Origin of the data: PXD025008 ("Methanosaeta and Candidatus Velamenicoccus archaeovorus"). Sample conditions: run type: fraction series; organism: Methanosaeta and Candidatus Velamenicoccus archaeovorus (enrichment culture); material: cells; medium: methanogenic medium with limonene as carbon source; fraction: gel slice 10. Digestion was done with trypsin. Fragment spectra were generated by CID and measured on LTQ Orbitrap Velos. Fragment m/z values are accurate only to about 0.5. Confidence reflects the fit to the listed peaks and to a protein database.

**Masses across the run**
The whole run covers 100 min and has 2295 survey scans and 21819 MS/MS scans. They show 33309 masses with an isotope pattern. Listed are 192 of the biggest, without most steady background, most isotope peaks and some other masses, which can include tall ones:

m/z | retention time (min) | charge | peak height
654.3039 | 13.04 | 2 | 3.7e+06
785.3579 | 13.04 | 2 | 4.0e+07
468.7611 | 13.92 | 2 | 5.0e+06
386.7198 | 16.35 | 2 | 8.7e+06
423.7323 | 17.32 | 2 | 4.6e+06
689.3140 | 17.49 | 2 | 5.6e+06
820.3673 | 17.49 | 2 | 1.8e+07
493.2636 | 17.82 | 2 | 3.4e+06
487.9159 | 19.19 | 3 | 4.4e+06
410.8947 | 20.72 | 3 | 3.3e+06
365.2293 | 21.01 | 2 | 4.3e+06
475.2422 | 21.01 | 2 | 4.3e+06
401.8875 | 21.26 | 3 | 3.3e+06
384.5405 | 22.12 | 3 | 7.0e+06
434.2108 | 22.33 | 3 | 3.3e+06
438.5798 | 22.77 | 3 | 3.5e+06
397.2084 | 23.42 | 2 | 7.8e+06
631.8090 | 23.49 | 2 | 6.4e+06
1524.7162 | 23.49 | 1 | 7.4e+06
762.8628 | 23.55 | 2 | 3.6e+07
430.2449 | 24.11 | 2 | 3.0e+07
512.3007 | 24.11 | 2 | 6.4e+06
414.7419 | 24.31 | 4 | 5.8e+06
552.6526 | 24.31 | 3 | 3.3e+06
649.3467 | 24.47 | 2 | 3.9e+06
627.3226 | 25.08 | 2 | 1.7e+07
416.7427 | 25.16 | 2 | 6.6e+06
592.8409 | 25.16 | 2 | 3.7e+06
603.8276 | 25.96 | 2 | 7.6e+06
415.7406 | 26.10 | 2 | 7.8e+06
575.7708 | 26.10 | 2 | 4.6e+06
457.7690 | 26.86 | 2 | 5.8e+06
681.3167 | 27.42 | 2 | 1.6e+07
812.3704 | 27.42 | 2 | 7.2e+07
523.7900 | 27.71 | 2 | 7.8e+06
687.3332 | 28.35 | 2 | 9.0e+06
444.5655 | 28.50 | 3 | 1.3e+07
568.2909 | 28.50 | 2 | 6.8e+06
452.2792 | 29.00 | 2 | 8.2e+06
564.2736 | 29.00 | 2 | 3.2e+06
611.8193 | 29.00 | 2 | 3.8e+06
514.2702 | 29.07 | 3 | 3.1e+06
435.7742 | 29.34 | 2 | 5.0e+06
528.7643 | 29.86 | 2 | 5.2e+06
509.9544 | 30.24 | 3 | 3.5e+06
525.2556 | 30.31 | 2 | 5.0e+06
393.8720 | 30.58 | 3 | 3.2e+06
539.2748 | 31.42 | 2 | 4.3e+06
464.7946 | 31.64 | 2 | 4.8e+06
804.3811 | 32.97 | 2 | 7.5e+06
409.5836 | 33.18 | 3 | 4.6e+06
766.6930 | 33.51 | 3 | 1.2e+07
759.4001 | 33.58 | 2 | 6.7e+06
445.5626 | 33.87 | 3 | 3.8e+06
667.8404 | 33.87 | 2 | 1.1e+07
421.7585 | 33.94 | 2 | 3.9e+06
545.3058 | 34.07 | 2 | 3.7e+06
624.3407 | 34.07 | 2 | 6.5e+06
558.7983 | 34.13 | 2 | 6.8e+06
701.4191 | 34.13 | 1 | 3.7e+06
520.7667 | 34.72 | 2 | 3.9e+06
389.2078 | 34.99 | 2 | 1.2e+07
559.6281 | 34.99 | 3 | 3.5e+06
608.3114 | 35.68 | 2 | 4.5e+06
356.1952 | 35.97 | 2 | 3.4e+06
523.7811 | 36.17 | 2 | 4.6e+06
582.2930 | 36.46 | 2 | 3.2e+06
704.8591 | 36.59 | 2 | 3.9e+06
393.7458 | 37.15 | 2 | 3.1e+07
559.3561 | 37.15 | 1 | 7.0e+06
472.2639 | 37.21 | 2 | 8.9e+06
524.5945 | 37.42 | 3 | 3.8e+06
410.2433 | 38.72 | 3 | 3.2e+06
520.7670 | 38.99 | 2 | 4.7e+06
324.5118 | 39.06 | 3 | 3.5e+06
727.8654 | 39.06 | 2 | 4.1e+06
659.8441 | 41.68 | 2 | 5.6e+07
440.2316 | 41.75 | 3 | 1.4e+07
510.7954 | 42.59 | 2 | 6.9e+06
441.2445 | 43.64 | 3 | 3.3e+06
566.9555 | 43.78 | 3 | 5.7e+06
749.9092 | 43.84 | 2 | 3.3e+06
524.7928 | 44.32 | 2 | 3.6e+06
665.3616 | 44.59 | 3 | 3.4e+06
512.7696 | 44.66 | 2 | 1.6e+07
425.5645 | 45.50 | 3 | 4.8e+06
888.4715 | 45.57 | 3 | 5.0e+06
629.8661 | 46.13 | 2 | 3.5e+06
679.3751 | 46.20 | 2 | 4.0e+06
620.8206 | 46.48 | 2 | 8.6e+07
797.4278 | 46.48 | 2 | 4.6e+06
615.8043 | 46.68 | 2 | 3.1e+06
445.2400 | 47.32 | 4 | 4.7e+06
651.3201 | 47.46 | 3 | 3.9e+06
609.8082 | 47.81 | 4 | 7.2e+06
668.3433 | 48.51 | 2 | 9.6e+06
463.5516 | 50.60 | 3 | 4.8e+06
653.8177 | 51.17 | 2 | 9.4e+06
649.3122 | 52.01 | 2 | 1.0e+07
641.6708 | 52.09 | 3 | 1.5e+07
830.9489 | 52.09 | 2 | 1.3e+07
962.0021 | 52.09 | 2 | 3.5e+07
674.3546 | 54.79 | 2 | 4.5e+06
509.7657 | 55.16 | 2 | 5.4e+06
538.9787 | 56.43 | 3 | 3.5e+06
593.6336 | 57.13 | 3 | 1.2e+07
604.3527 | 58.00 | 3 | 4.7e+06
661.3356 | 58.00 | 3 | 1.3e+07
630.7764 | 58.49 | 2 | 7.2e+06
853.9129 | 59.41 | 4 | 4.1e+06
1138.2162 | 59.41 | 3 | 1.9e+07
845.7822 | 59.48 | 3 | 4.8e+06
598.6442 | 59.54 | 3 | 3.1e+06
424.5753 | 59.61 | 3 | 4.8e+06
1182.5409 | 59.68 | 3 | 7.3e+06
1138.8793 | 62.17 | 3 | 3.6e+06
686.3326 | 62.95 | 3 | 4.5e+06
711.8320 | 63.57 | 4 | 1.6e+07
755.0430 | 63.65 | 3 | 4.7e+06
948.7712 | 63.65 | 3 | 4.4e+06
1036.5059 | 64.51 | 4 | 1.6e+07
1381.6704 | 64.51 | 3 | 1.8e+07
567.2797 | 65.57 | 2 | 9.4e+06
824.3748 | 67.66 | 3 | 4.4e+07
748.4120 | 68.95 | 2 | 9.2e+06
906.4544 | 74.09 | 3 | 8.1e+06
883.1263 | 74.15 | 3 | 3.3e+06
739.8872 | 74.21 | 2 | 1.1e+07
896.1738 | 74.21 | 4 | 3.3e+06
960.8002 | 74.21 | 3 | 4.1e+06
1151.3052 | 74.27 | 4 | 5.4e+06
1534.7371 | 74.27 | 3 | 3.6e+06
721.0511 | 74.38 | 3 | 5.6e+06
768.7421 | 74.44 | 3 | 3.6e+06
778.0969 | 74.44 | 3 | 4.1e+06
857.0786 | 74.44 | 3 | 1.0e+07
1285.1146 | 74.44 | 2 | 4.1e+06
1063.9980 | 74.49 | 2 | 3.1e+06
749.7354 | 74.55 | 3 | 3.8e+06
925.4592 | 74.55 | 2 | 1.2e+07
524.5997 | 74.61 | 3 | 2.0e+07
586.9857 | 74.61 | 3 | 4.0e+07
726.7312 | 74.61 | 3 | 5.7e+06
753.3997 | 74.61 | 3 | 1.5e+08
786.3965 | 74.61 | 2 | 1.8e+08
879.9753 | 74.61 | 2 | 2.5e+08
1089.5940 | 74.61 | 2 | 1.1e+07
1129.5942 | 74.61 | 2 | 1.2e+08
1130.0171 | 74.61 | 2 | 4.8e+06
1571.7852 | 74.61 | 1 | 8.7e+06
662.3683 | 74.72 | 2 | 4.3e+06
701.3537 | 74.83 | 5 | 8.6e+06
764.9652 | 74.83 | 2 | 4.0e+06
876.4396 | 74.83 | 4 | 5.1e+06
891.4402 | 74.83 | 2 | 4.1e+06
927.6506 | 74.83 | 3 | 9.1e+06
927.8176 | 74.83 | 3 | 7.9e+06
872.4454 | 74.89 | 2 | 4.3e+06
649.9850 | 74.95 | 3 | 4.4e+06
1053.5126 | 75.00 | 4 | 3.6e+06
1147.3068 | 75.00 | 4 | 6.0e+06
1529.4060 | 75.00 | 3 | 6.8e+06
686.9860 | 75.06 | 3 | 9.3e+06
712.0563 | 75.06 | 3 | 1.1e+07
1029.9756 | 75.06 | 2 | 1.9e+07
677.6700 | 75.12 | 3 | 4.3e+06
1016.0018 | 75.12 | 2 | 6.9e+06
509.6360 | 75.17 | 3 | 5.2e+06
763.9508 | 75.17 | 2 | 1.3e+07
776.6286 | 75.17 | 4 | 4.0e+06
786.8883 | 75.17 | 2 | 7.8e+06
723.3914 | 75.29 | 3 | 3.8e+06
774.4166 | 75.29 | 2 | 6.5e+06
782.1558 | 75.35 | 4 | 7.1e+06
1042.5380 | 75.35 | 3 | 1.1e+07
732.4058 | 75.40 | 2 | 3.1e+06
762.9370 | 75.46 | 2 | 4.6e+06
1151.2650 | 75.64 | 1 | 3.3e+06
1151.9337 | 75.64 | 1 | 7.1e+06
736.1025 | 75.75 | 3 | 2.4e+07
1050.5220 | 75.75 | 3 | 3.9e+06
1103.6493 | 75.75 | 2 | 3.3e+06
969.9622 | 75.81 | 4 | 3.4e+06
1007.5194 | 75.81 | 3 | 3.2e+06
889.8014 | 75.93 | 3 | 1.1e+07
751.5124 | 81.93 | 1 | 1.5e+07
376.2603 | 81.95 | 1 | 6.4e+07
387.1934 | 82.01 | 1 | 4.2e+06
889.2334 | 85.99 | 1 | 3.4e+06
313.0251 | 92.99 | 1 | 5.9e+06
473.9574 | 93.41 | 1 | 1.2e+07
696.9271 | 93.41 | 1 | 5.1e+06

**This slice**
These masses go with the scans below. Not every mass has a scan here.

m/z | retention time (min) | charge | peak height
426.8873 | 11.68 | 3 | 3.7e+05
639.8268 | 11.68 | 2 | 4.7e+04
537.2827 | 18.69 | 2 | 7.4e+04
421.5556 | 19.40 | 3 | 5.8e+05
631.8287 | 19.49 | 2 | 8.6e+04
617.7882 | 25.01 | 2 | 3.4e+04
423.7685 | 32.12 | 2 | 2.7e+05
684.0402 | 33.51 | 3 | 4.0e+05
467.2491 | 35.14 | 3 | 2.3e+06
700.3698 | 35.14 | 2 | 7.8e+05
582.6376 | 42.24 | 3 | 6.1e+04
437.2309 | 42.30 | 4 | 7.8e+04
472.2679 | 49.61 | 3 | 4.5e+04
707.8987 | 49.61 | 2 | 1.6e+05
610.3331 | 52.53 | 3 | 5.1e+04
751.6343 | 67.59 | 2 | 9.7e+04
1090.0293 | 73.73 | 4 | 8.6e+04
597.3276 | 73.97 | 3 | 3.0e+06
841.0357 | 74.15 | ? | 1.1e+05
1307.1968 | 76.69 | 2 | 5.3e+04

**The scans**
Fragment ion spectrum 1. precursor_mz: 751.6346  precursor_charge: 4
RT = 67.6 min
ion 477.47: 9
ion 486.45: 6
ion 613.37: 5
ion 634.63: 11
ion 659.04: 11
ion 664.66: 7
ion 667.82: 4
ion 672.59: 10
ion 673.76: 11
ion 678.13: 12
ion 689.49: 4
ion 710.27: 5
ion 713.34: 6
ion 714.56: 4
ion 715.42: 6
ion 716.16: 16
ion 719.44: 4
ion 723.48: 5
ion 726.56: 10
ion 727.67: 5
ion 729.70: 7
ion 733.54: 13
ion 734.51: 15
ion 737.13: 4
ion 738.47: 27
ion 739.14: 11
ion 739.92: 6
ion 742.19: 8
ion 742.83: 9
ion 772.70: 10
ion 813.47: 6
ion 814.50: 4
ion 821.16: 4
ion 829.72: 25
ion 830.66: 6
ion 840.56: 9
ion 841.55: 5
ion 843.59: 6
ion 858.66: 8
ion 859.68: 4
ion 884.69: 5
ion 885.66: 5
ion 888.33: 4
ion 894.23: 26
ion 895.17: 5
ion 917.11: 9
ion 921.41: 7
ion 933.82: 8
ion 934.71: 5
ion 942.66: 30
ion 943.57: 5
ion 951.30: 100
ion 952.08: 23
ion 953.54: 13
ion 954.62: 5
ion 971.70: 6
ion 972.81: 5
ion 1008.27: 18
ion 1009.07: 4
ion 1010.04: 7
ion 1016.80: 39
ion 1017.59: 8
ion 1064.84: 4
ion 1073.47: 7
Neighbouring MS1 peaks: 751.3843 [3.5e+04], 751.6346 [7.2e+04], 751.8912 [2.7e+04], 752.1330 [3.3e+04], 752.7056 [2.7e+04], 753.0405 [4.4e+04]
Peptide call: EIKEMINLMNENNLTELEIEKEGLR with an M+1 precursor (confidence 50%) / EIKEMINLMN(+0.98)ENNLTELEIEKEGLR (confidence 15%) / EIKEMINLMNENN(+0.98)LTELEIEKEGLR (confidence 15%) / EIKEMINLMNEN(+0.98)NLTELEIEKEGLR (confidence 10%)
The extra dalton could be deamidation or an isotope peak.
Ions assigned (best match):
ion 477.47: 9 y12+++ or b8-H2O++
ion 486.45: 6 unknown
ion 613.37: 5 unknown
ion 634.63: 11 y16+++
ion 659.04: 11 y11++
ion 664.66: 7 unknown
ion 667.82: 4 unknown
ion 672.59: 10 unknown
ion 673.76: 11 unknown
ion 678.13: 12 y17+++
ion 689.49: 4 unknown
ion 710.27: 5 unknown
ion 713.34: 6 unknown
ion 714.56: 4 unknown
ion 715.42: 6 y12++
ion 716.16: 16 unknown
ion 719.44: 4 unknown
ion 723.48: 5 unknown
ion 726.56: 10 unknown
ion 727.67: 5 unknown
ion 729.70: 7 unknown
ion 733.54: 13 unknown
ion 734.51: 15 unknown
ion 737.13: 4 unknown
ion 738.47: 27 unknown
ion 739.14: 11 unknown
ion 739.92: 6 unknown
ion 742.19: 8 unknown
ion 742.83: 9 unknown
ion 772.70: 10 y13++
ion 813.47: 6 unknown
ion 814.50: 4 unknown
ion 821.16: 4 unknown
ion 829.72: 25 y14++
ion 830.66: 6 unknown
ion 840.56: 9 unknown
ion 841.55: 5 unknown
ion 843.59: 6 unknown
ion 858.66: 8 unknown
ion 859.68: 4 unknown
ion 884.69: 5 unknown
ion 885.66: 5 unknown
ion 888.33: 4 unknown
ion 894.23: 26 y15++
ion 895.17: 5 unknown
ion 917.11: 9 unknown
ion 921.41: 7 unknown
ion 933.82: 8 unknown
ion 934.71: 5 unknown
ion 942.66: 30 unknown
ion 943.57: 5 unknown
ion 951.30: 100 y16++
ion 952.08: 23 unknown
ion 953.54: 13 b8-H2O
ion 954.62: 5 b8-H2O M+1
ion 971.70: 6 unknown
ion 972.81: 5 unknown
ion 1008.27: 18 unknown
ion 1009.07: 4 unknown
ion 1010.04: 7 unknown
ion 1016.80: 39 y17++
ion 1017.59: 8 unknown
ion 1064.84: 4 unknown
ion 1073.47: 7 unknown

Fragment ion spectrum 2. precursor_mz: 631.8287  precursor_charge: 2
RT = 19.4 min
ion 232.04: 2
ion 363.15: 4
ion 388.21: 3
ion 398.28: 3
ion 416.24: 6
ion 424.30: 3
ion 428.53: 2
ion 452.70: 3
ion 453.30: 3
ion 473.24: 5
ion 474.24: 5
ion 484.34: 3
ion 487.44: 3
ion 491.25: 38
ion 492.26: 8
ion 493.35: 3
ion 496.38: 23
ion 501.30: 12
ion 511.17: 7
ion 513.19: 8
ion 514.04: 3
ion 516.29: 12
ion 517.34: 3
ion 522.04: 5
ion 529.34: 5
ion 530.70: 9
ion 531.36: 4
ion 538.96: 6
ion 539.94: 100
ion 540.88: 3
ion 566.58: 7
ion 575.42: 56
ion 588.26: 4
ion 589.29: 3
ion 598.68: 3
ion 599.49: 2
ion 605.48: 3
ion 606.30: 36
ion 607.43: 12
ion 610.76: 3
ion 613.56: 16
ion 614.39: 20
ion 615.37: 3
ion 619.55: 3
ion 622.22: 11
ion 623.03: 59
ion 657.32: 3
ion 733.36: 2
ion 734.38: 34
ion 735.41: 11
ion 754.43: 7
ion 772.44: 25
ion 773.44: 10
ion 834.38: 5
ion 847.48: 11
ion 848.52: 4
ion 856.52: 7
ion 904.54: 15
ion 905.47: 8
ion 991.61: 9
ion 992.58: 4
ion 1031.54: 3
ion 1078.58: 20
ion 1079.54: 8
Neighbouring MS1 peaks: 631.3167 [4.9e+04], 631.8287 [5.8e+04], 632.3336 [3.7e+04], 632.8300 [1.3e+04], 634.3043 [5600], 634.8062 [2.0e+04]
Peptide call: IASSGLKDQMGR (confidence 99%)
Ions assigned:
ion 232.04: 2 y2
ion 363.15: 4 y3
ion 388.21: 3 a5
ion 398.28: 3 b5-H2O
ion 416.24: 6 b5
ion 424.30: 3 y7++
ion 428.53: 2 unknown
ion 452.70: 3 unknown
ion 453.30: 3 unknown
ion 473.24: 5 y4-H2O
ion 474.24: 5 unknown
ion 484.34: 3 unknown
ion 487.44: 3 unknown
ion 491.25: 38 y4
ion 492.26: 8 y4 M+1
ion 493.35: 3 unknown
ion 496.38: 23 y9++
ion 501.30: 12 a6
ion 511.17: 7 unknown
ion 513.19: 8 unknown
ion 514.04: 3 unknown
ion 516.29: 12 b10++
ion 517.34: 3 unknown
ion 522.04: 5 unknown
ion 529.34: 5 b6
ion 530.70: 9 unknown
ion 531.36: 4 unknown
ion 538.96: 6 unknown
ion 539.94: 100 y10++
ion 540.88: 3 unknown
ion 566.58: 7 unknown
ion 575.42: 56 y11++
ion 588.26: 4 y5-H2O
ion 589.29: 3 unknown
ion 598.68: 3 unknown
ion 599.49: 2 unknown
ion 605.48: 3 unknown
ion 606.30: 36 y5
ion 607.43: 12 y5 M+1
ion 610.76: 3 unknown
ion 613.56: 16 unknown
ion 614.39: 20 unknown
ion 615.37: 3 unknown
ion 619.55: 3 unknown
ion 622.22: 11 unknown
ion 623.03: 59 parent-H2O++
ion 657.32: 3 b7
ion 733.36: 2 unknown
ion 734.38: 34 y6
ion 735.41: 11 y6 M+1
ion 754.43: 7 b8-H2O
ion 772.44: 25 b8
ion 773.44: 10 b8 M+1
ion 834.38: 5 unknown
ion 847.48: 11 y7
ion 848.52: 4 y7 M+1
ion 856.52: 7 unknown
ion 904.54: 15 y8
ion 905.47: 8 y8 M+1
ion 991.61: 9 y9
ion 992.58: 4 y9 M+1
ion 1031.54: 3 b10
ion 1078.58: 20 y10
ion 1079.54: 8 y10 M+1

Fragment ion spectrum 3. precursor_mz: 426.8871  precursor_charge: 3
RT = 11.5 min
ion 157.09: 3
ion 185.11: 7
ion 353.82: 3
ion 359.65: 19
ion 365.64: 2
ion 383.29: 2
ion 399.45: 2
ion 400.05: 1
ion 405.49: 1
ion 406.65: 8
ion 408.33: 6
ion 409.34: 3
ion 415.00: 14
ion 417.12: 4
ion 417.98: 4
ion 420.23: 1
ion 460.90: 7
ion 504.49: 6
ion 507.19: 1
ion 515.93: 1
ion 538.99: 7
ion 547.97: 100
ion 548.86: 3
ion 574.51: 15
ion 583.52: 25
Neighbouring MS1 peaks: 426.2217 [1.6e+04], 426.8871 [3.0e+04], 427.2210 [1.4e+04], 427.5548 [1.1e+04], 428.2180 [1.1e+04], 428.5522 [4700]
Relative to scan 2, this peptide measures about 16.00 Da heavier. Moved by the same mass, divided by the ion's charge: scan 2's y9++ to 504.49, y10++ to 547.97, y11++ to 583.52.
Peptide call: IASSGLKDQM(+15.99)GR (confidence 90%)
Ions assigned:
ion 157.09: 3 unknown
ion 185.11: 7 b2
ion 353.82: 3 unknown
ion 359.65: 19 y10-H2O+++
ion 365.64: 2 unknown
ion 383.29: 2 unknown
ion 399.45: 2 unknown
ion 400.05: 1 unknown
ion 405.49: 1 unknown
ion 406.65: 8 unknown
ion 408.33: 6 unknown
ion 409.34: 3 unknown
ion 415.00: 14 unknown
ion 417.12: 4 unknown
ion 417.98: 4 unknown
ion 420.23: 1 unknown
ion 460.90: 7 y8++
ion 504.49: 6 y9++
ion 507.19: 1 unknown
ion 515.93: 1 unknown
ion 538.99: 7 unknown
ion 547.97: 100 y10++
ion 548.86: 3 unknown
ion 574.51: 15 y11-H2O++
ion 583.52: 25 y11++

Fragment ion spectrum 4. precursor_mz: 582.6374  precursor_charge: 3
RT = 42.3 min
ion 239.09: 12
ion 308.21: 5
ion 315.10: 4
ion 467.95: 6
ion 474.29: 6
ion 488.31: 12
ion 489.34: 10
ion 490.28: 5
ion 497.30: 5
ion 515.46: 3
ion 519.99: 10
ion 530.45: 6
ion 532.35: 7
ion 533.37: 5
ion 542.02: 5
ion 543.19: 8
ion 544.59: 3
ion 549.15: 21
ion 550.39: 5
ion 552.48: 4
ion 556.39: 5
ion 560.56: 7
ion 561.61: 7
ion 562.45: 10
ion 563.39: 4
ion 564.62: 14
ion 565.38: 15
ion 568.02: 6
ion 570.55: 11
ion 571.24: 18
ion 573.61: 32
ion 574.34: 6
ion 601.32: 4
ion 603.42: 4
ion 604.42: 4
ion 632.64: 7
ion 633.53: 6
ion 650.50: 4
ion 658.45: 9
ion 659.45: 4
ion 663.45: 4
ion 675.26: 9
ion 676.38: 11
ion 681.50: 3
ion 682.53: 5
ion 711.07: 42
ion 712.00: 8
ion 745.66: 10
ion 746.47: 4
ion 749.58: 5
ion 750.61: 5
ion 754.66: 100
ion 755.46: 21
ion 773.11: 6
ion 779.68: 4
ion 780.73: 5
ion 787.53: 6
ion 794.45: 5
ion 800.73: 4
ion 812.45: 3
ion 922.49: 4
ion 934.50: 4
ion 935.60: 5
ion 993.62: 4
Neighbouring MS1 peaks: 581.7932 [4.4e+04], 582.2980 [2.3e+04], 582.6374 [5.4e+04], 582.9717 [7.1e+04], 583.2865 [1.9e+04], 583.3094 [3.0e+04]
Peptide call: THSGVAAGMFEALAQKK (confidence 99%)
Ions assigned:
ion 239.09: 12 b2
ion 308.21: 5 unknown
ion 315.10: 4 unknown
ion 467.95: 6 y8++
ion 474.29: 6 y4
ion 488.31: 12 unknown
ion 489.34: 10 unknown
ion 490.28: 5 unknown
ion 497.30: 5 unknown
ion 515.46: 3 unknown
ion 519.99: 10 unknown
ion 530.45: 6 unknown
ion 532.35: 7 unknown
ion 533.37: 5 unknown
ion 542.02: 5 unknown
ion 543.19: 8 unknown
ion 544.59: 3 unknown
ion 549.15: 21 y16+++
ion 550.39: 5 unknown
ion 552.48: 4 unknown
ion 556.39: 5 unknown
ion 560.56: 7 unknown
ion 561.61: 7 unknown
ion 562.45: 10 unknown
ion 563.39: 4 unknown
ion 564.62: 14 unknown
ion 565.38: 15 unknown
ion 568.02: 6 unknown
ion 570.55: 11 unknown
ion 571.24: 18 b12-H2O++
ion 573.61: 32 unknown
ion 574.34: 6 unknown
ion 601.32: 4 unknown
ion 603.42: 4 unknown
ion 604.42: 4 unknown
ion 632.64: 7 unknown
ion 633.53: 6 unknown
ion 650.50: 4 unknown
ion 658.45: 9 y6
ion 659.45: 4 y6 M+1
ion 663.45: 4 unknown
ion 675.26: 9 unknown
ion 676.38: 11 unknown
ion 681.50: 3 unknown
ion 682.53: 5 y13++
ion 711.07: 42 y14++
ion 712.00: 8 unknown
ion 745.66: 10 y15-H2O++
ion 746.47: 4 unknown
ion 749.58: 5 unknown
ion 750.61: 5 unknown
ion 754.66: 100 y15++
ion 755.46: 21 unknown
ion 773.11: 6 unknown
ion 779.68: 4 unknown
ion 780.73: 5 unknown
ion 787.53: 6 y7
ion 794.45: 5 unknown
ion 800.73: 4 unknown
ion 812.45: 3 b9
ion 922.49: 4 unknown
ion 934.50: 4 y8
ion 935.60: 5 unknown
ion 993.62: 4 unknown

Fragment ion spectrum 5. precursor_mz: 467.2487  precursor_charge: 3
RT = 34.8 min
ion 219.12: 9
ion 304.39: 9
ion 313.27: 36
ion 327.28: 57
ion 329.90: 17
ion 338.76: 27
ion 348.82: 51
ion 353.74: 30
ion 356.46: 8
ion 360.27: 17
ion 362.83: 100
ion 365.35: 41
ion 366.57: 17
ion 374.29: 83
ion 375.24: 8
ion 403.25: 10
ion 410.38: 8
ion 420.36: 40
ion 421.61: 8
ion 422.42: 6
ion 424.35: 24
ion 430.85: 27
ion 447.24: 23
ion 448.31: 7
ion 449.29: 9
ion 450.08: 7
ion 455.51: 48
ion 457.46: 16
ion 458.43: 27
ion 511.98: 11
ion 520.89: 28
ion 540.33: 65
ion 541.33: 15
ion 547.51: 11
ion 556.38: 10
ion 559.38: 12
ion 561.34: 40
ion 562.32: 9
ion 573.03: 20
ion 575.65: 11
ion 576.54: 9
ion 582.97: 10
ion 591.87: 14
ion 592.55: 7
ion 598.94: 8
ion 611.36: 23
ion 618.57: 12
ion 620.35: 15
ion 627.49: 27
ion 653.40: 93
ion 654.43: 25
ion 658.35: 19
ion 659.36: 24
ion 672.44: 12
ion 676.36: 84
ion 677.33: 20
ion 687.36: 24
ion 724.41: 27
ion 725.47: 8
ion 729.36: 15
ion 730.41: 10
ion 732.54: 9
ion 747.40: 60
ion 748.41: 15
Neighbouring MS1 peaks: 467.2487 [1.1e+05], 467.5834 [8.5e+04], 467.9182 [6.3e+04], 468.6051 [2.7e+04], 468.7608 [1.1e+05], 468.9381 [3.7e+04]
Peptide call: AHFALLADNSAAAK (confidence 99%)
Ions assigned:
ion 219.12: 9 unknown
ion 304.39: 9 unknown
ion 313.27: 36 unknown
ion 327.28: 57 b6++
ion 329.90: 17 unknown
ion 338.76: 27 y7++
ion 348.82: 51 unknown
ion 353.74: 30 unknown
ion 356.46: 8 unknown
ion 360.27: 17 y4
ion 362.83: 100 b7++
ion 365.35: 41 unknown
ion 366.57: 17 unknown
ion 374.29: 83 y8++
ion 375.24: 8 unknown
ion 403.25: 10 unknown
ion 410.38: 8 unknown
ion 420.36: 40 b8++
ion 421.61: 8 unknown
ion 422.42: 6 unknown
ion 424.35: 24 unknown
ion 430.85: 27 y9++
ion 447.24: 23 y5
ion 448.31: 7 y5 M+1
ion 449.29: 9 unknown
ion 450.08: 7 unknown
ion 455.51: 48 unknown
ion 457.46: 16 unknown
ion 458.43: 27 unknown
ion 511.98: 11 unknown
ion 520.89: 28 b10++
ion 540.33: 65 b5
ion 541.33: 15 b5 M+1
ion 547.51: 11 unknown
ion 556.38: 10 b11++
ion 559.38: 12 unknown
ion 561.34: 40 y6
ion 562.32: 9 y6 M+1
ion 573.03: 20 unknown
ion 575.65: 11 unknown
ion 576.54: 9 unknown
ion 582.97: 10 unknown
ion 591.87: 14 b12++
ion 592.55: 7 unknown
ion 598.94: 8 unknown
ion 611.36: 23 unknown
ion 618.57: 12 unknown
ion 620.35: 15 unknown
ion 627.49: 27 b13++
ion 653.40: 93 b6
ion 654.43: 25 b6 M+1
ion 658.35: 19 unknown
ion 659.36: 24 unknown
ion 672.44: 12 unknown
ion 676.36: 84 y7
ion 677.33: 20 y7 M+1
ion 687.36: 24 unknown
ion 724.41: 27 b7
ion 725.47: 8 b7 M+1
ion 729.36: 15 unknown
ion 730.41: 10 unknown
ion 732.54: 9 unknown
ion 747.40: 60 y8
ion 748.41: 15 y8 M+1

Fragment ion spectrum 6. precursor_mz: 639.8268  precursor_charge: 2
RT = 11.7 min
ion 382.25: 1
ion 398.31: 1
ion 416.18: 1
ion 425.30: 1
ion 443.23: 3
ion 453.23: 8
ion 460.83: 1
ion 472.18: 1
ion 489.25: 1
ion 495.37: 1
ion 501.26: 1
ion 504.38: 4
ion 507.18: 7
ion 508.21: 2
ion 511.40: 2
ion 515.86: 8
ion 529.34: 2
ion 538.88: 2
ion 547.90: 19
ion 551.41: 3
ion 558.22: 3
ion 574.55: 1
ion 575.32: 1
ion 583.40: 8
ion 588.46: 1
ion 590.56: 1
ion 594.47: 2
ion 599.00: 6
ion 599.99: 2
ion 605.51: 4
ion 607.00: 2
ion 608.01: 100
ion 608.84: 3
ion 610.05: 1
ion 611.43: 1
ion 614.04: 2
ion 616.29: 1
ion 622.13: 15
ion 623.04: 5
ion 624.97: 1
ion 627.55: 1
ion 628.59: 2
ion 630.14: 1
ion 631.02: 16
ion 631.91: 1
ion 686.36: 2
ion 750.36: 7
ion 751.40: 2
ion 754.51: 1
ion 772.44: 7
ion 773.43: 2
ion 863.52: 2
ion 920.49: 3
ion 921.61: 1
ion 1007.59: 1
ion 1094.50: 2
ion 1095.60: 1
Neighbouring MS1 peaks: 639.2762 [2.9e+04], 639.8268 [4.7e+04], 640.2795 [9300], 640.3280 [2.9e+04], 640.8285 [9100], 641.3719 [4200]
Same neutral mass as scan 3, at another charge and at about the same time. The peaks in common include scan 3's y9++, y10++ and y11++.
Peptide call: IASSGLKDQM(+15.99)GR (confidence 99%)
Ions assigned:
ion 382.25: 1 unknown
ion 398.31: 1 unknown
ion 416.18: 1 unknown
ion 425.30: 1 unknown
ion 443.23: 3 unknown
ion 453.23: 8 unknown
ion 460.83: 1 unknown
ion 472.18: 1 unknown
ion 489.25: 1 unknown
ion 495.37: 1 unknown
ion 501.26: 1 unknown
ion 504.38: 4 y9++
ion 507.18: 7 y4
ion 508.21: 2 y4 M+1
ion 511.40: 2 unknown
ion 515.86: 8 unknown
ion 529.34: 2 unknown
ion 538.88: 2 unknown
ion 547.90: 19 y10++
ion 551.41: 3 unknown
ion 558.22: 3 unknown
ion 574.55: 1 unknown
ion 575.32: 1 unknown
ion 583.40: 8 y11++
ion 588.46: 1 unknown
ion 590.56: 1 unknown
ion 594.47: 2 unknown
ion 599.00: 6 unknown
ion 599.99: 2 unknown
ion 605.51: 4 unknown
ion 607.00: 2 unknown
ion 608.01: 100 unknown
ion 608.84: 3 unknown
ion 610.05: 1 unknown
ion 611.43: 1 unknown
ion 614.04: 2 unknown
ion 616.29: 1 unknown
ion 622.13: 15 y5
ion 623.04: 5 y5 M+1
ion 624.97: 1 unknown
ion 627.55: 1 unknown
ion 628.59: 2 unknown
ion 630.14: 1 unknown
ion 631.02: 16 parent-H2O++
ion 631.91: 1 unknown
ion 686.36: 2 unknown
ion 750.36: 7 y6
ion 751.40: 2 y6 M+1
ion 754.51: 1 unknown
ion 772.44: 7 b8
ion 773.43: 2 b8 M+1
ion 863.52: 2 y7
ion 920.49: 3 y8
ion 921.61: 1 y8 M+1
ion 1007.59: 1 unknown
ion 1094.50: 2 y10
ion 1095.60: 1 y10 M+1

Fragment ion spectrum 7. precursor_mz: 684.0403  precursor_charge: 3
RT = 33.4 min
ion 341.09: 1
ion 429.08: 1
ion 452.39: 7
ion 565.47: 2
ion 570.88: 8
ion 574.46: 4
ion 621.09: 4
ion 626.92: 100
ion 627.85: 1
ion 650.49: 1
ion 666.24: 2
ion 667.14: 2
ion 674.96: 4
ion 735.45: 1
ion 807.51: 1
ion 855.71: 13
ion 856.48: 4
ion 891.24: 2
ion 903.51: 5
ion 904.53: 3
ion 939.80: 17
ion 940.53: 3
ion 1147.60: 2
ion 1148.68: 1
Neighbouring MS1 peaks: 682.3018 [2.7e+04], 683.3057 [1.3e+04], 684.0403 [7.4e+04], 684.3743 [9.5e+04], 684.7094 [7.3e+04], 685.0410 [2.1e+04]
Peptide call: TAPAPQEKPVGAPANTVVFR (confidence 90%)
Ions assigned:
ion 341.09: 1 unknown
ion 429.08: 1 unknown
ion 452.39: 7 y8++
ion 565.47: 2 unknown
ion 570.88: 8 y16+++
ion 574.46: 4 b12++
ion 621.09: 4 unknown
ion 626.92: 100 y18+++
ion 627.85: 1 unknown
ion 650.49: 1 unknown
ion 666.24: 2 unknown
ion 667.14: 2 unknown
ion 674.96: 4 unknown
ion 735.45: 1 y6
ion 807.51: 1 unknown
ion 855.71: 13 y16++
ion 856.48: 4 unknown
ion 891.24: 2 unknown
ion 903.51: 5 y8
ion 904.53: 3 y8 M+1
ion 939.80: 17 y18++
ion 940.53: 3 unknown
ion 1147.60: 2 b12
ion 1148.68: 1 b12 M+1

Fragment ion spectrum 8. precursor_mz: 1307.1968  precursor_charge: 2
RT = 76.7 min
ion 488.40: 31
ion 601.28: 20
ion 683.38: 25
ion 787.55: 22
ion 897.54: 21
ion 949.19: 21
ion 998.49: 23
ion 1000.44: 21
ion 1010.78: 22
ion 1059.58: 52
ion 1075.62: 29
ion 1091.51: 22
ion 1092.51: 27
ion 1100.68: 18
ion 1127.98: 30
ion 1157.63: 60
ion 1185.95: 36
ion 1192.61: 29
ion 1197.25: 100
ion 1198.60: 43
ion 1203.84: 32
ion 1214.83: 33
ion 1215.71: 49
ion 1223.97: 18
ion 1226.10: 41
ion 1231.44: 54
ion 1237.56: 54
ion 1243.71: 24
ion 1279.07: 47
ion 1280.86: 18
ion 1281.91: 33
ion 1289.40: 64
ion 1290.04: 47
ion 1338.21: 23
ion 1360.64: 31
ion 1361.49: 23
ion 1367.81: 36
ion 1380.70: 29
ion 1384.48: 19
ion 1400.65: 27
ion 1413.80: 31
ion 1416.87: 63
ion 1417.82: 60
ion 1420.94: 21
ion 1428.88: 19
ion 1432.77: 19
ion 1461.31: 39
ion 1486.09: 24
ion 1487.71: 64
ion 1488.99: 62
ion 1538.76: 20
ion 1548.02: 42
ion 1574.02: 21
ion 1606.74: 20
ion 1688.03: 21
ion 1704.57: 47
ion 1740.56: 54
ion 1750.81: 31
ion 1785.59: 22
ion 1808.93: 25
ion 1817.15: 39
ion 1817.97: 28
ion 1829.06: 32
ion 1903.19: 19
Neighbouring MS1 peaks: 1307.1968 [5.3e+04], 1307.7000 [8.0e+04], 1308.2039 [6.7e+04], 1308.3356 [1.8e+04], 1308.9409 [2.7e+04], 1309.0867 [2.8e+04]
Peptide call: AGDEVVLLDDVATTGGSLIDAIEVLK (confidence 90%)
Ions assigned:
ion 488.40: 31 y4
ion 601.28: 20 y5
ion 683.38: 25 unknown
ion 787.55: 22 y7
ion 897.54: 21 unknown
ion 949.19: 21 unknown
ion 998.49: 23 unknown
ion 1000.44: 21 unknown
ion 1010.78: 22 unknown
ion 1059.58: 52 unknown
ion 1075.62: 29 unknown
ion 1091.51: 22 unknown
ion 1092.51: 27 unknown
ion 1100.68: 18 y10
ion 1127.98: 30 unknown
ion 1157.63: 60 y11
ion 1185.95: 36 y23++
ion 1192.61: 29 unknown
ion 1197.25: 100 unknown
ion 1198.60: 43 unknown
ion 1203.84: 32 unknown
ion 1214.83: 33 y12
ion 1215.71: 49 unknown
ion 1223.97: 18 unknown
ion 1226.10: 41 unknown
ion 1231.44: 54 unknown
ion 1237.56: 54 unknown
ion 1243.71: 24 unknown
ion 1279.07: 47 unknown
ion 1280.86: 18 unknown
ion 1281.91: 33 unknown
ion 1289.40: 64 unknown
ion 1290.04: 47 unknown
ion 1338.21: 23 unknown
ion 1360.64: 31 unknown
ion 1361.49: 23 unknown
ion 1367.81: 36 unknown
ion 1380.70: 29 unknown
ion 1384.48: 19 unknown
ion 1400.65: 27 unknown
ion 1413.80: 31 unknown
ion 1416.87: 63 y14
ion 1417.82: 60 y14 M+1
ion 1420.94: 21 unknown
ion 1428.88: 19 unknown
ion 1432.77: 19 unknown
ion 1461.31: 39 unknown
ion 1486.09: 24 unknown
ion 1487.71: 64 y15
ion 1488.99: 62 unknown
ion 1538.76: 20 unknown
ion 1548.02: 42 unknown
ion 1574.02: 21 unknown
ion 1606.74: 20 unknown
ion 1688.03: 21 unknown
ion 1704.57: 47 unknown
ion 1740.56: 54 unknown
ion 1750.81: 31 unknown
ion 1785.59: 22 unknown
ion 1808.93: 25 b19-H2O
ion 1817.15: 39 y18
ion 1817.97: 28 y18 M+1
ion 1829.06: 32 unknown
ion 1903.19: 19 unknown

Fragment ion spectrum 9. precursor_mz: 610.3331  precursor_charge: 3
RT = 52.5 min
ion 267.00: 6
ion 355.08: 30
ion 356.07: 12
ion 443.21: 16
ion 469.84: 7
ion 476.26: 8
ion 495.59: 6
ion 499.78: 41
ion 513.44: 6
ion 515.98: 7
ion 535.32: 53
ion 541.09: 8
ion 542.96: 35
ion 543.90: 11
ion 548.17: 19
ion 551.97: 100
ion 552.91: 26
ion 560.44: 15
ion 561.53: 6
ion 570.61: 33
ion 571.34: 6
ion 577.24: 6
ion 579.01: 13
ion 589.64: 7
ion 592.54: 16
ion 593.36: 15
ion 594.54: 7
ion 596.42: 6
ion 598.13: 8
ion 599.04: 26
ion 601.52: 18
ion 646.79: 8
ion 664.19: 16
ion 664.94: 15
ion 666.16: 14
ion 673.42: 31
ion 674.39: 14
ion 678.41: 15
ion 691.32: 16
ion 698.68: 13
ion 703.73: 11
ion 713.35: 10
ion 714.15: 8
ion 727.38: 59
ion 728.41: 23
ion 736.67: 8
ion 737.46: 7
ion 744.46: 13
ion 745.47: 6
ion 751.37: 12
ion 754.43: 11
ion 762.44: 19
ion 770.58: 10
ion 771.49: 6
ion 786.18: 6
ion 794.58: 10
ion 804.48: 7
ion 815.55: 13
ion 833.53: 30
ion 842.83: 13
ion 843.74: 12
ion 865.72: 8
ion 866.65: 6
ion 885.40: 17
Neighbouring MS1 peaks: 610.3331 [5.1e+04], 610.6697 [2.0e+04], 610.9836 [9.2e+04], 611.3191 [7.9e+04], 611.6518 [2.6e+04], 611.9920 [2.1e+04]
Peptide call: IKSDLGLPNSMLQDAVK (confidence 90%)
Ions assigned:
ion 267.00: 6 unknown
ion 355.08: 30 unknown
ion 356.07: 12 unknown
ion 443.21: 16 unknown
ion 469.84: 7 b9++
ion 476.26: 8 unknown
ion 495.59: 6 unknown
ion 499.78: 41 unknown
ion 513.44: 6 b10++
ion 515.98: 7 unknown
ion 535.32: 53 unknown
ion 541.09: 8 unknown
ion 542.96: 35 y10-H2O++
ion 543.90: 11 unknown
ion 548.17: 19 unknown
ion 551.97: 100 y10++
ion 552.91: 26 unknown
ion 560.44: 15 y5
ion 561.53: 6 y5 M+1
ion 570.61: 33 unknown
ion 571.34: 6 unknown
ion 577.24: 6 unknown
ion 579.01: 13 b11++
ion 589.64: 7 unknown
ion 592.54: 16 unknown
ion 593.36: 15 unknown
ion 594.54: 7 unknown
ion 596.42: 6 b6-H2O
ion 598.13: 8 unknown
ion 599.04: 26 unknown
ion 601.52: 18 unknown
ion 646.79: 8 unknown
ion 664.19: 16 unknown
ion 664.94: 15 unknown
ion 666.16: 14 unknown
ion 673.42: 31 y6
ion 674.39: 14 y6 M+1
ion 678.41: 15 unknown
ion 691.32: 16 unknown
ion 698.68: 13 unknown
ion 703.73: 11 unknown
ion 713.35: 10 unknown
ion 714.15: 8 unknown
ion 727.38: 59 b7
ion 728.41: 23 b7 M+1
ion 736.67: 8 unknown
ion 737.46: 7 unknown
ion 744.46: 13 unknown
ion 745.47: 6 unknown
ion 751.37: 12 y14++
ion 754.43: 11 unknown
ion 762.44: 19 unknown
ion 770.58: 10 unknown
ion 771.49: 6 unknown
ion 786.18: 6 unknown
ion 794.58: 10 y15++
ion 804.48: 7 y7
ion 815.55: 13 unknown
ion 833.53: 30 unknown
ion 842.83: 13 unknown
ion 843.74: 12 unknown
ion 865.72: 8 unknown
ion 866.65: 6 unknown
ion 885.40: 17 unknown

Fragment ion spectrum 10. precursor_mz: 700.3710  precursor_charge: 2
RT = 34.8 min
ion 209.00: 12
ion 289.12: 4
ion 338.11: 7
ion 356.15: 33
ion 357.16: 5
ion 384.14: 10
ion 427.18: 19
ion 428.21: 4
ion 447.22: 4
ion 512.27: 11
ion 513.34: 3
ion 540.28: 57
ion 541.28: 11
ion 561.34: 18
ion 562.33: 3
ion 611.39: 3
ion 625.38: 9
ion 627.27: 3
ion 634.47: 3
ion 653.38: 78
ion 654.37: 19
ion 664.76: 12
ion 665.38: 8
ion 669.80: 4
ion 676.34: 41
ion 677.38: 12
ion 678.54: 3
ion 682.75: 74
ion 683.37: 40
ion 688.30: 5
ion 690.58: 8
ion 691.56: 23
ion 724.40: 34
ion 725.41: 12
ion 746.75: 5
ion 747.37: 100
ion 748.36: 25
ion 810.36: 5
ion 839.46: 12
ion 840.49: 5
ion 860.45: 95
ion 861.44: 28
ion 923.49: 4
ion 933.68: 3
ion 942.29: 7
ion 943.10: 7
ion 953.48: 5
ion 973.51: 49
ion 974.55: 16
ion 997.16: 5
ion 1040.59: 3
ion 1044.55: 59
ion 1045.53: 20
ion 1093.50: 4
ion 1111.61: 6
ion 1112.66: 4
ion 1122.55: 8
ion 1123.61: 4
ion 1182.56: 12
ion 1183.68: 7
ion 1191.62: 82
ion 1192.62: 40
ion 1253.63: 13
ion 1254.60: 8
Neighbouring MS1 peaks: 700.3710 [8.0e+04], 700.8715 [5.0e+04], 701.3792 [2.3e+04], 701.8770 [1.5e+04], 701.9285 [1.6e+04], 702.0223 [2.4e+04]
Same neutral mass as scan 5, at another charge and at about the same time. Recurring here: scan 5's b5, b6, b7, b13++, y5, y6, y7 and y8.
Peptide call: AHFALLADNSAAAK (confidence 99%)
Ions assigned:
ion 209.00: 12 b2
ion 289.12: 4 y3
ion 338.11: 7 b3-H2O
ion 356.15: 33 b3
ion 357.16: 5 b3 M+1
ion 384.14: 10 unknown
ion 427.18: 19 b4
ion 428.21: 4 b4 M+1
ion 447.22: 4 y5
ion 512.27: 11 a5
ion 513.34: 3 unknown
ion 540.28: 57 b5
ion 541.28: 11 b5 M+1
ion 561.34: 18 y6
ion 562.33: 3 y6 M+1
ion 611.39: 3 unknown
ion 625.38: 9 a6
ion 627.27: 3 b13++
ion 634.47: 3 unknown
ion 653.38: 78 b6
ion 654.37: 19 b6 M+1
ion 664.76: 12 y13++
ion 665.38: 8 unknown
ion 669.80: 4 unknown
ion 676.34: 41 y7
ion 677.38: 12 y7 M+1
ion 678.54: 3 unknown
ion 682.75: 74 unknown
ion 683.37: 40 unknown
ion 688.30: 5 unknown
ion 690.58: 8 unknown
ion 691.56: 23 parent-H2O++
ion 724.40: 34 b7
ion 725.41: 12 b7 M+1
ion 746.75: 5 unknown
ion 747.37: 100 y8
ion 748.36: 25 y8 M+1
ion 810.36: 5 unknown
ion 839.46: 12 b8
ion 840.49: 5 b8 M+1
ion 860.45: 95 y9
ion 861.44: 28 y9 M+1
ion 923.49: 4 unknown
ion 933.68: 3 unknown
ion 942.29: 7 unknown
ion 943.10: 7 unknown
ion 953.48: 5 b9
ion 973.51: 49 y10
ion 974.55: 16 y10 M+1
ion 997.16: 5 unknown
ion 1040.59: 3 b10
ion 1044.55: 59 y11
ion 1045.53: 20 y11 M+1
ion 1093.50: 4 b11-H2O
ion 1111.61: 6 b11
ion 1112.66: 4 b11 M+1
ion 1122.55: 8 unknown
ion 1123.61: 4 unknown
ion 1182.56: 12 b12
ion 1183.68: 7 b12 M+1
ion 1191.62: 82 y12
ion 1192.62: 40 y12 M+1
ion 1253.63: 13 b13
ion 1254.60: 8 b13 M+1

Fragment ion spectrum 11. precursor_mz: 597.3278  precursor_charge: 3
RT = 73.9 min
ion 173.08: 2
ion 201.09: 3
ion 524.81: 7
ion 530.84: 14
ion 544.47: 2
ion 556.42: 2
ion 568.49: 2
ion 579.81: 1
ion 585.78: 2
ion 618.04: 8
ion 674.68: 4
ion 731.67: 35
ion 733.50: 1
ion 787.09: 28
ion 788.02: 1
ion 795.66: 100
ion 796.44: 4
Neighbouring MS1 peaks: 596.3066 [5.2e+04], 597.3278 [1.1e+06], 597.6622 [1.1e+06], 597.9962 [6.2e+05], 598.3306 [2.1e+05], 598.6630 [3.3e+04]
Peptide call: SLQNLFIQIIDDDKK (confidence 90%)
Ions assigned:
ion 173.08: 2 a2
ion 201.09: 3 b2
ion 524.81: 7 y13-H2O+++
ion 530.84: 14 y13+++
ion 544.47: 2 unknown
ion 556.42: 2 b5
ion 568.49: 2 y14+++
ion 579.81: 1 unknown
ion 585.78: 2 b10++
ion 618.04: 8 y10++
ion 674.68: 4 y11++
ion 731.67: 35 y12++
ion 733.50: 1 y6
ion 787.09: 28 unknown
ion 788.02: 1 unknown
ion 795.66: 100 y13++
ion 796.44: 4 unknown

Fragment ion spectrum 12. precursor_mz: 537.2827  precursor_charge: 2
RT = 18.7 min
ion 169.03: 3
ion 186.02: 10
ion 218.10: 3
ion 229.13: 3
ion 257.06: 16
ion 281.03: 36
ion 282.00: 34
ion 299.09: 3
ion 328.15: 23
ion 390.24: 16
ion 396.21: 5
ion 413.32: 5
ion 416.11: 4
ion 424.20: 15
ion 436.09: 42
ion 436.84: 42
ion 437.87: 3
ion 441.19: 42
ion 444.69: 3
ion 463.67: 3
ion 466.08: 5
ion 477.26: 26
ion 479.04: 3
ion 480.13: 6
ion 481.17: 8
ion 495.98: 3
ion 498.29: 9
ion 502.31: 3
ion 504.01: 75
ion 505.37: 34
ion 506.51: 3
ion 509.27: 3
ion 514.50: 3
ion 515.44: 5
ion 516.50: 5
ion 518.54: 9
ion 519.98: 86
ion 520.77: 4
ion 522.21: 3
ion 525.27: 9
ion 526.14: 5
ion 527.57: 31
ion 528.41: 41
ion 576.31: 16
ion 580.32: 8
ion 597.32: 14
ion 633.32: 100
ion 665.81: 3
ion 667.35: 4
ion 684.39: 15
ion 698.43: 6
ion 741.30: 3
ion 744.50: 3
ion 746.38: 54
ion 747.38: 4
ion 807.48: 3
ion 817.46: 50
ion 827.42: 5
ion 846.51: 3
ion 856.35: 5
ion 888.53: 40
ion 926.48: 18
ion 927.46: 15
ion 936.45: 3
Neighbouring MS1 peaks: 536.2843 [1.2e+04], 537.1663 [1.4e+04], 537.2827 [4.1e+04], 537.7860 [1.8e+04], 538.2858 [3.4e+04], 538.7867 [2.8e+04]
Peptide call: IDVIDQSQR (confidence 85%)
Ions assigned:
ion 169.03: 3 unknown
ion 186.02: 10 unknown
ion 218.10: 3 unknown
ion 229.13: 3 b2
ion 257.06: 16 unknown
ion 281.03: 36 unknown
ion 282.00: 34 unknown
ion 299.09: 3 unknown
ion 328.15: 23 b3
ion 390.24: 16 y3
ion 396.21: 5 unknown
ion 413.32: 5 a4
ion 416.11: 4 unknown
ion 424.20: 15 unknown
ion 436.09: 42 unknown
ion 436.84: 42 unknown
ion 437.87: 3 unknown
ion 441.19: 42 b4
ion 444.69: 3 unknown
ion 463.67: 3 unknown
ion 466.08: 5 unknown
ion 477.26: 26 unknown
ion 479.04: 3 unknown
ion 480.13: 6 unknown
ion 481.17: 8 unknown
ion 495.98: 3 unknown
ion 498.29: 9 unknown
ion 502.31: 3 unknown
ion 504.01: 75 unknown
ion 505.37: 34 unknown
ion 506.51: 3 unknown
ion 509.27: 3 unknown
ion 514.50: 3 unknown
ion 515.44: 5 unknown
ion 516.50: 5 unknown
ion 518.54: 9 unknown
ion 519.98: 86 unknown
ion 520.77: 4 unknown
ion 522.21: 3 unknown
ion 525.27: 9 unknown
ion 526.14: 5 unknown
ion 527.57: 31 unknown
ion 528.41: 41 parent-H2O++
ion 576.31: 16 unknown
ion 580.32: 8 unknown
ion 597.32: 14 unknown
ion 633.32: 100 y5
ion 665.81: 3 unknown
ion 667.35: 4 b6-NH3
ion 684.39: 15 b6
ion 698.43: 6 unknown
ion 741.30: 3 unknown
ion 744.50: 3 unknown
ion 746.38: 54 y6
ion 747.38: 4 y6 M+1
ion 807.48: 3 unknown
ion 817.46: 50 unknown
ion 827.42: 5 y7-H2O
ion 846.51: 3 unknown
ion 856.35: 5 unknown
ion 888.53: 40 unknown
ion 926.48: 18 unknown
ion 927.46: 15 unknown
ion 936.45: 3 unknown

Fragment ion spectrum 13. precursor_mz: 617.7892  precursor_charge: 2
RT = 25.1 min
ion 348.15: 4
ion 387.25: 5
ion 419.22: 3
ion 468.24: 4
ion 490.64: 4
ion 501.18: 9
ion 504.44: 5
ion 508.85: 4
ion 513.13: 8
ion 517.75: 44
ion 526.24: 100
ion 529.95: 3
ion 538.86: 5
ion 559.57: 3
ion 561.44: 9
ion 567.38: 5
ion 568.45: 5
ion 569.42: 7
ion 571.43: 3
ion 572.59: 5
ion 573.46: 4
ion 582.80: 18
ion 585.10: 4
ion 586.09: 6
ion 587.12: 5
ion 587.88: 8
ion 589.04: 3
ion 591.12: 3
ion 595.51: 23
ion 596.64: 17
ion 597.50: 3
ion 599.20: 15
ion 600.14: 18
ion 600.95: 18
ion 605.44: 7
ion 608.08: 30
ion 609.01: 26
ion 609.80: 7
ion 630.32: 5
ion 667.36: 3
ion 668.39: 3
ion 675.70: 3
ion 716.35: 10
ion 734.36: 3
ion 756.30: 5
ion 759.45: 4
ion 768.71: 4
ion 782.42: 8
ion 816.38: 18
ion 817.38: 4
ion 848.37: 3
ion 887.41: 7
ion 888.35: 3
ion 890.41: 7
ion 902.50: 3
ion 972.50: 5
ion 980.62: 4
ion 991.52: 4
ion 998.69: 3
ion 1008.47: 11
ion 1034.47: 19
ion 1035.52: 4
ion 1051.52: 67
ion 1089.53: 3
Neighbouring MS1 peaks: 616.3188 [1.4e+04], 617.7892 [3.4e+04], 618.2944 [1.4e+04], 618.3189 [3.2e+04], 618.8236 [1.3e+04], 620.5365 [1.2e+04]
Peptide call: TVFAGEENPDR (confidence 99%)
Ions assigned:
ion 348.15: 4 b3
ion 387.25: 5 y3
ion 419.22: 3 b4
ion 468.24: 4 unknown
ion 490.64: 4 unknown
ion 501.18: 9 y4
ion 504.44: 5 unknown
ion 508.85: 4 unknown
ion 513.13: 8 unknown
ion 517.75: 44 y9++
ion 526.24: 100 unknown
ion 529.95: 3 unknown
ion 538.86: 5 unknown
ion 559.57: 3 unknown
ion 561.44: 9 unknown
ion 567.38: 5 unknown
ion 568.45: 5 unknown
ion 569.42: 7 unknown
ion 571.43: 3 unknown
ion 572.59: 5 unknown
ion 573.46: 4 unknown
ion 582.80: 18 unknown
ion 585.10: 4 unknown
ion 586.09: 6 unknown
ion 587.12: 5 unknown
ion 587.88: 8 unknown
ion 589.04: 3 unknown
ion 591.12: 3 unknown
ion 595.51: 23 unknown
ion 596.64: 17 unknown
ion 597.50: 3 unknown
ion 599.20: 15 unknown
ion 600.14: 18 unknown
ion 600.95: 18 unknown
ion 605.44: 7 b6
ion 608.08: 30 unknown
ion 609.01: 26 unknown
ion 609.80: 7 unknown
ion 630.32: 5 y5
ion 667.36: 3 unknown
ion 668.39: 3 unknown
ion 675.70: 3 unknown
ion 716.35: 10 b7-H2O
ion 734.36: 3 b7
ion 756.30: 5 unknown
ion 759.45: 4 y6
ion 768.71: 4 unknown
ion 782.42: 8 unknown
ion 816.38: 18 y7
ion 817.38: 4 y7 M+1
ion 848.37: 3 b8
ion 887.41: 7 y8
ion 888.35: 3 y8 M+1
ion 890.41: 7 unknown
ion 902.50: 3 unknown
ion 972.50: 5 unknown
ion 980.62: 4 unknown
ion 991.52: 4 unknown
ion 998.69: 3 unknown
ion 1008.47: 11 unknown
ion 1034.47: 19 y9
ion 1035.52: 4 y9 M+1
ion 1051.52: 67 unknown
ion 1089.53: 3 unknown

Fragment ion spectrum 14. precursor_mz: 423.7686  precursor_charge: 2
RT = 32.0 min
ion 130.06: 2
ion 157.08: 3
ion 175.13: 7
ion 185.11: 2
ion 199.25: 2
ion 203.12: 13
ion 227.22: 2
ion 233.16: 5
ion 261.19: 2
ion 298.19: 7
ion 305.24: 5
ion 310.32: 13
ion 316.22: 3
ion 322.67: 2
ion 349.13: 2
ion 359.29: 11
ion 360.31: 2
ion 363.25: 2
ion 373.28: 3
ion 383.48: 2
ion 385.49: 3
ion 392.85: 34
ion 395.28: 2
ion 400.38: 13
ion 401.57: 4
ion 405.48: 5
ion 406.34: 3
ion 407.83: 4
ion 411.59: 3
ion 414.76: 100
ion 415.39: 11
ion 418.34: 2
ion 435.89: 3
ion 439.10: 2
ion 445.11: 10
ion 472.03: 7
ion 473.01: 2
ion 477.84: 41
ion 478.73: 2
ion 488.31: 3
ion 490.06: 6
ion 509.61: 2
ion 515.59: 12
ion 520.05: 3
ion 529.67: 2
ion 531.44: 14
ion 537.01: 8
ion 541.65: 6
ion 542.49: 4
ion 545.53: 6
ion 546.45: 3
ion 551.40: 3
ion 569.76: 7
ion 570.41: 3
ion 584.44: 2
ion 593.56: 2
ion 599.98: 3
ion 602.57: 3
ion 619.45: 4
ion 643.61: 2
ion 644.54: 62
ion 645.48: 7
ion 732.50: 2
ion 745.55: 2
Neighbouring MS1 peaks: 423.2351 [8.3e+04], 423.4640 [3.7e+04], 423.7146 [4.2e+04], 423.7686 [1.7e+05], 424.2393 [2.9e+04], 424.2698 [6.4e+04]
Peptide call: TTLLLTGK (confidence 99%)
Ions assigned:
ion 130.06: 2 unknown
ion 157.08: 3 unknown
ion 175.13: 7 a2
ion 185.11: 2 b2-H2O
ion 199.25: 2 unknown
ion 203.12: 13 b2
ion 227.22: 2 unknown
ion 233.16: 5 unknown
ion 261.19: 2 unknown
ion 298.19: 7 b3-H2O
ion 305.24: 5 y3
ion 310.32: 13 unknown
ion 316.22: 3 b3
ion 322.67: 2 unknown
ion 349.13: 2 unknown
ion 359.29: 11 unknown
ion 360.31: 2 unknown
ion 363.25: 2 unknown
ion 373.28: 3 unknown
ion 383.48: 2 unknown
ion 385.49: 3 unknown
ion 392.85: 34 unknown
ion 395.28: 2 unknown
ion 400.38: 13 y4-H2O
ion 401.57: 4 y4-H2O M+1
ion 405.48: 5 unknown
ion 406.34: 3 unknown
ion 407.83: 4 unknown
ion 411.59: 3 unknown
ion 414.76: 100 parent-H2O++
ion 415.39: 11 unknown
ion 418.34: 2 y4
ion 435.89: 3 unknown
ion 439.10: 2 unknown
ion 445.11: 10 unknown
ion 472.03: 7 unknown
ion 473.01: 2 unknown
ion 477.84: 41 unknown
ion 478.73: 2 unknown
ion 488.31: 3 unknown
ion 490.06: 6 unknown
ion 509.61: 2 unknown
ion 515.59: 12 unknown
ion 520.05: 3 unknown
ion 529.67: 2 unknown
ion 531.44: 14 y5
ion 537.01: 8 unknown
ion 541.65: 6 unknown
ion 542.49: 4 unknown
ion 545.53: 6 unknown
ion 546.45: 3 unknown
ion 551.40: 3 unknown
ion 569.76: 7 unknown
ion 570.41: 3 unknown
ion 584.44: 2 unknown
ion 593.56: 2 unknown
ion 599.98: 3 unknown
ion 602.57: 3 unknown
ion 619.45: 4 unknown
ion 643.61: 2 b6
ion 644.54: 62 y6
ion 645.48: 7 y6 M+1
ion 732.50: 2 unknown
ion 745.55: 2 y7

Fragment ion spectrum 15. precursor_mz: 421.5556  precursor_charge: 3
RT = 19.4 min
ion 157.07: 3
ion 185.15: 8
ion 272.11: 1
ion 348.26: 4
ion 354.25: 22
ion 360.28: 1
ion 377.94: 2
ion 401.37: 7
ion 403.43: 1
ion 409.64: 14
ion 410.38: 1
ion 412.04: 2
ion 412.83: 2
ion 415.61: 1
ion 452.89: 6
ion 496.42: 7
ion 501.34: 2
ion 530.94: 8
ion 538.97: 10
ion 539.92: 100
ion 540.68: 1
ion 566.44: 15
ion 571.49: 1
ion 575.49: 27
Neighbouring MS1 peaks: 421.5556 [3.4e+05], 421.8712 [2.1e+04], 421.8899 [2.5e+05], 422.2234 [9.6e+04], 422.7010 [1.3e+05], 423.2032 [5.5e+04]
Same neutral mass as scan 2, in a different charge state and at about the same time. Shared peaks include that scan's y9++, y10++ and y11++.
Peptide call: IASSGLKDQMGR (confidence 90%)
Ions assigned:
ion 157.07: 3 unknown
ion 185.15: 8 b2
ion 272.11: 1 unknown
ion 348.26: 4 unknown
ion 354.25: 22 y10-H2O+++
ion 360.28: 1 unknown
ion 377.94: 2 unknown
ion 401.37: 7 unknown
ion 403.43: 1 unknown
ion 409.64: 14 unknown
ion 410.38: 1 unknown
ion 412.04: 2 unknown
ion 412.83: 2 unknown
ion 415.61: 1 unknown
ion 452.89: 6 y8++
ion 496.42: 7 y9++
ion 501.34: 2 unknown
ion 530.94: 8 y10-H2O++
ion 538.97: 10 unknown
ion 539.92: 100 y10++
ion 540.68: 1 unknown
ion 566.44: 15 y11-H2O++
ion 571.49: 1 unknown
ion 575.49: 27 y11++

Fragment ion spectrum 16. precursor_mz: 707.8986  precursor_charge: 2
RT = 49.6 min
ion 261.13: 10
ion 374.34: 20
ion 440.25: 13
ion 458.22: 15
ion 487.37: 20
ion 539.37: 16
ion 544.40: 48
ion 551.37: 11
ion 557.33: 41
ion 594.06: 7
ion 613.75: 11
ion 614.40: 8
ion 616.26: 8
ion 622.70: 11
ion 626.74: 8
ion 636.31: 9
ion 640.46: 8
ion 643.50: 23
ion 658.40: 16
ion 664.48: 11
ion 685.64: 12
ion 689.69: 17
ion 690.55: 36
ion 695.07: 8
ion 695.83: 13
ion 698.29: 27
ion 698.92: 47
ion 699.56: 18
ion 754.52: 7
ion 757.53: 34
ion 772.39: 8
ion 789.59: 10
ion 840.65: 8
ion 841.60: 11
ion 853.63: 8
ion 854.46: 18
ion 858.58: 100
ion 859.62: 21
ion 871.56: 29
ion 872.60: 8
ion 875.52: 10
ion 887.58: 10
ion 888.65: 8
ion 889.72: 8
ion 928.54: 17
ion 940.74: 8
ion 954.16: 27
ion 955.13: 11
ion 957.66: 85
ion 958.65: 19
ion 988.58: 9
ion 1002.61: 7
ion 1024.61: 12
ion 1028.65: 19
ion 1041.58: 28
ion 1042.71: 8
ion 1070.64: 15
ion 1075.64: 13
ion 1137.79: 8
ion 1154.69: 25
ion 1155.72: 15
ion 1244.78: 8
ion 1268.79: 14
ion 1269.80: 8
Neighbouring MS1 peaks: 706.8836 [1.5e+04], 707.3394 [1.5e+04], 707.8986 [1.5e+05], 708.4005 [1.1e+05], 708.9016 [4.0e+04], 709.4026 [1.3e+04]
Peptide call: GIDTAVTNVGLLNK (confidence 99%)
Ions assigned:
ion 261.13: 10 y2
ion 374.34: 20 y3
ion 440.25: 13 b5-H2O
ion 458.22: 15 b5
ion 487.37: 20 y4
ion 539.37: 16 b6-H2O
ion 544.40: 48 y5
ion 551.37: 11 unknown
ion 557.33: 41 b6
ion 594.06: 7 unknown
ion 613.75: 11 unknown
ion 614.40: 8 unknown
ion 616.26: 8 unknown
ion 622.70: 11 unknown
ion 626.74: 8 unknown
ion 636.31: 9 unknown
ion 640.46: 8 b7-H2O
ion 643.50: 23 y6
ion 658.40: 16 b7
ion 664.48: 11 unknown
ion 685.64: 12 unknown
ion 689.69: 17 unknown
ion 690.55: 36 unknown
ion 695.07: 8 unknown
ion 695.83: 13 unknown
ion 698.29: 27 unknown
ion 698.92: 47 parent-H2O++
ion 699.56: 18 unknown
ion 754.52: 7 b8-H2O
ion 757.53: 34 y7
ion 772.39: 8 b8
ion 789.59: 10 unknown
ion 840.65: 8 unknown
ion 841.60: 11 unknown
ion 853.63: 8 unknown
ion 854.46: 18 b9-NH3
ion 858.58: 100 y8
ion 859.62: 21 y8 M+1
ion 871.56: 29 b9
ion 872.60: 8 b9 M+1
ion 875.52: 10 unknown
ion 887.58: 10 unknown
ion 888.65: 8 unknown
ion 889.72: 8 unknown
ion 928.54: 17 b10
ion 940.74: 8 unknown
ion 954.16: 27 unknown
ion 955.13: 11 unknown
ion 957.66: 85 y9
ion 958.65: 19 y9 M+1
ion 988.58: 9 unknown
ion 1002.61: 7 unknown
ion 1024.61: 12 b11-NH3
ion 1028.65: 19 y10
ion 1041.58: 28 b11
ion 1042.71: 8 b11 M+1
ion 1070.64: 15 unknown
ion 1075.64: 13 unknown
ion 1137.79: 8 unknown
ion 1154.69: 25 b12
ion 1155.72: 15 b12 M+1
ion 1244.78: 8 y12
ion 1268.79: 14 b13
ion 1269.80: 8 b13 M+1

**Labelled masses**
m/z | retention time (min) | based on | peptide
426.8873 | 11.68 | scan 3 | IASSGLKDQM(+15.99)GR
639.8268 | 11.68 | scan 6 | IASSGLKDQM(+15.99)GR
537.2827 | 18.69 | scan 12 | IDVIDQSQR
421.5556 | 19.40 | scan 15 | IASSGLKDQMGR
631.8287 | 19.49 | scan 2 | IASSGLKDQMGR
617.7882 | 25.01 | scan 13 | TVFAGEENPDR
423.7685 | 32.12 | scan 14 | TTLLLTGK
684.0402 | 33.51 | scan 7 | TAPAPQEKPVGAPANTVVFR
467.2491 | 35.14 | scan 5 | AHFALLADNSAAAK
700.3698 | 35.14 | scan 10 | AHFALLADNSAAAK
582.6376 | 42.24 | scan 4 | THSGVAAGMFEALAQKK
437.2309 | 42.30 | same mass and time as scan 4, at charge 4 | THSGVAAGMFEALAQKK
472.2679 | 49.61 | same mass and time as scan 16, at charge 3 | GIDTAVTNVGLLNK
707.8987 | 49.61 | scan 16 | GIDTAVTNVGLLNK
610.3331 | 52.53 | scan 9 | IKSDLGLPNSMLQDAVK
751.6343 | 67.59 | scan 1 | EIKEMINLMNENNLTELEIEKEGLR with an M+1 precursor (uncertain)
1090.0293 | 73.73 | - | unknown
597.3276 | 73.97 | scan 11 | SLQNLFIQIIDDDKK
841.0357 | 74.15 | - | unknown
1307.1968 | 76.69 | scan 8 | AGDEVVLLDDVATTGGSLIDAIEVLK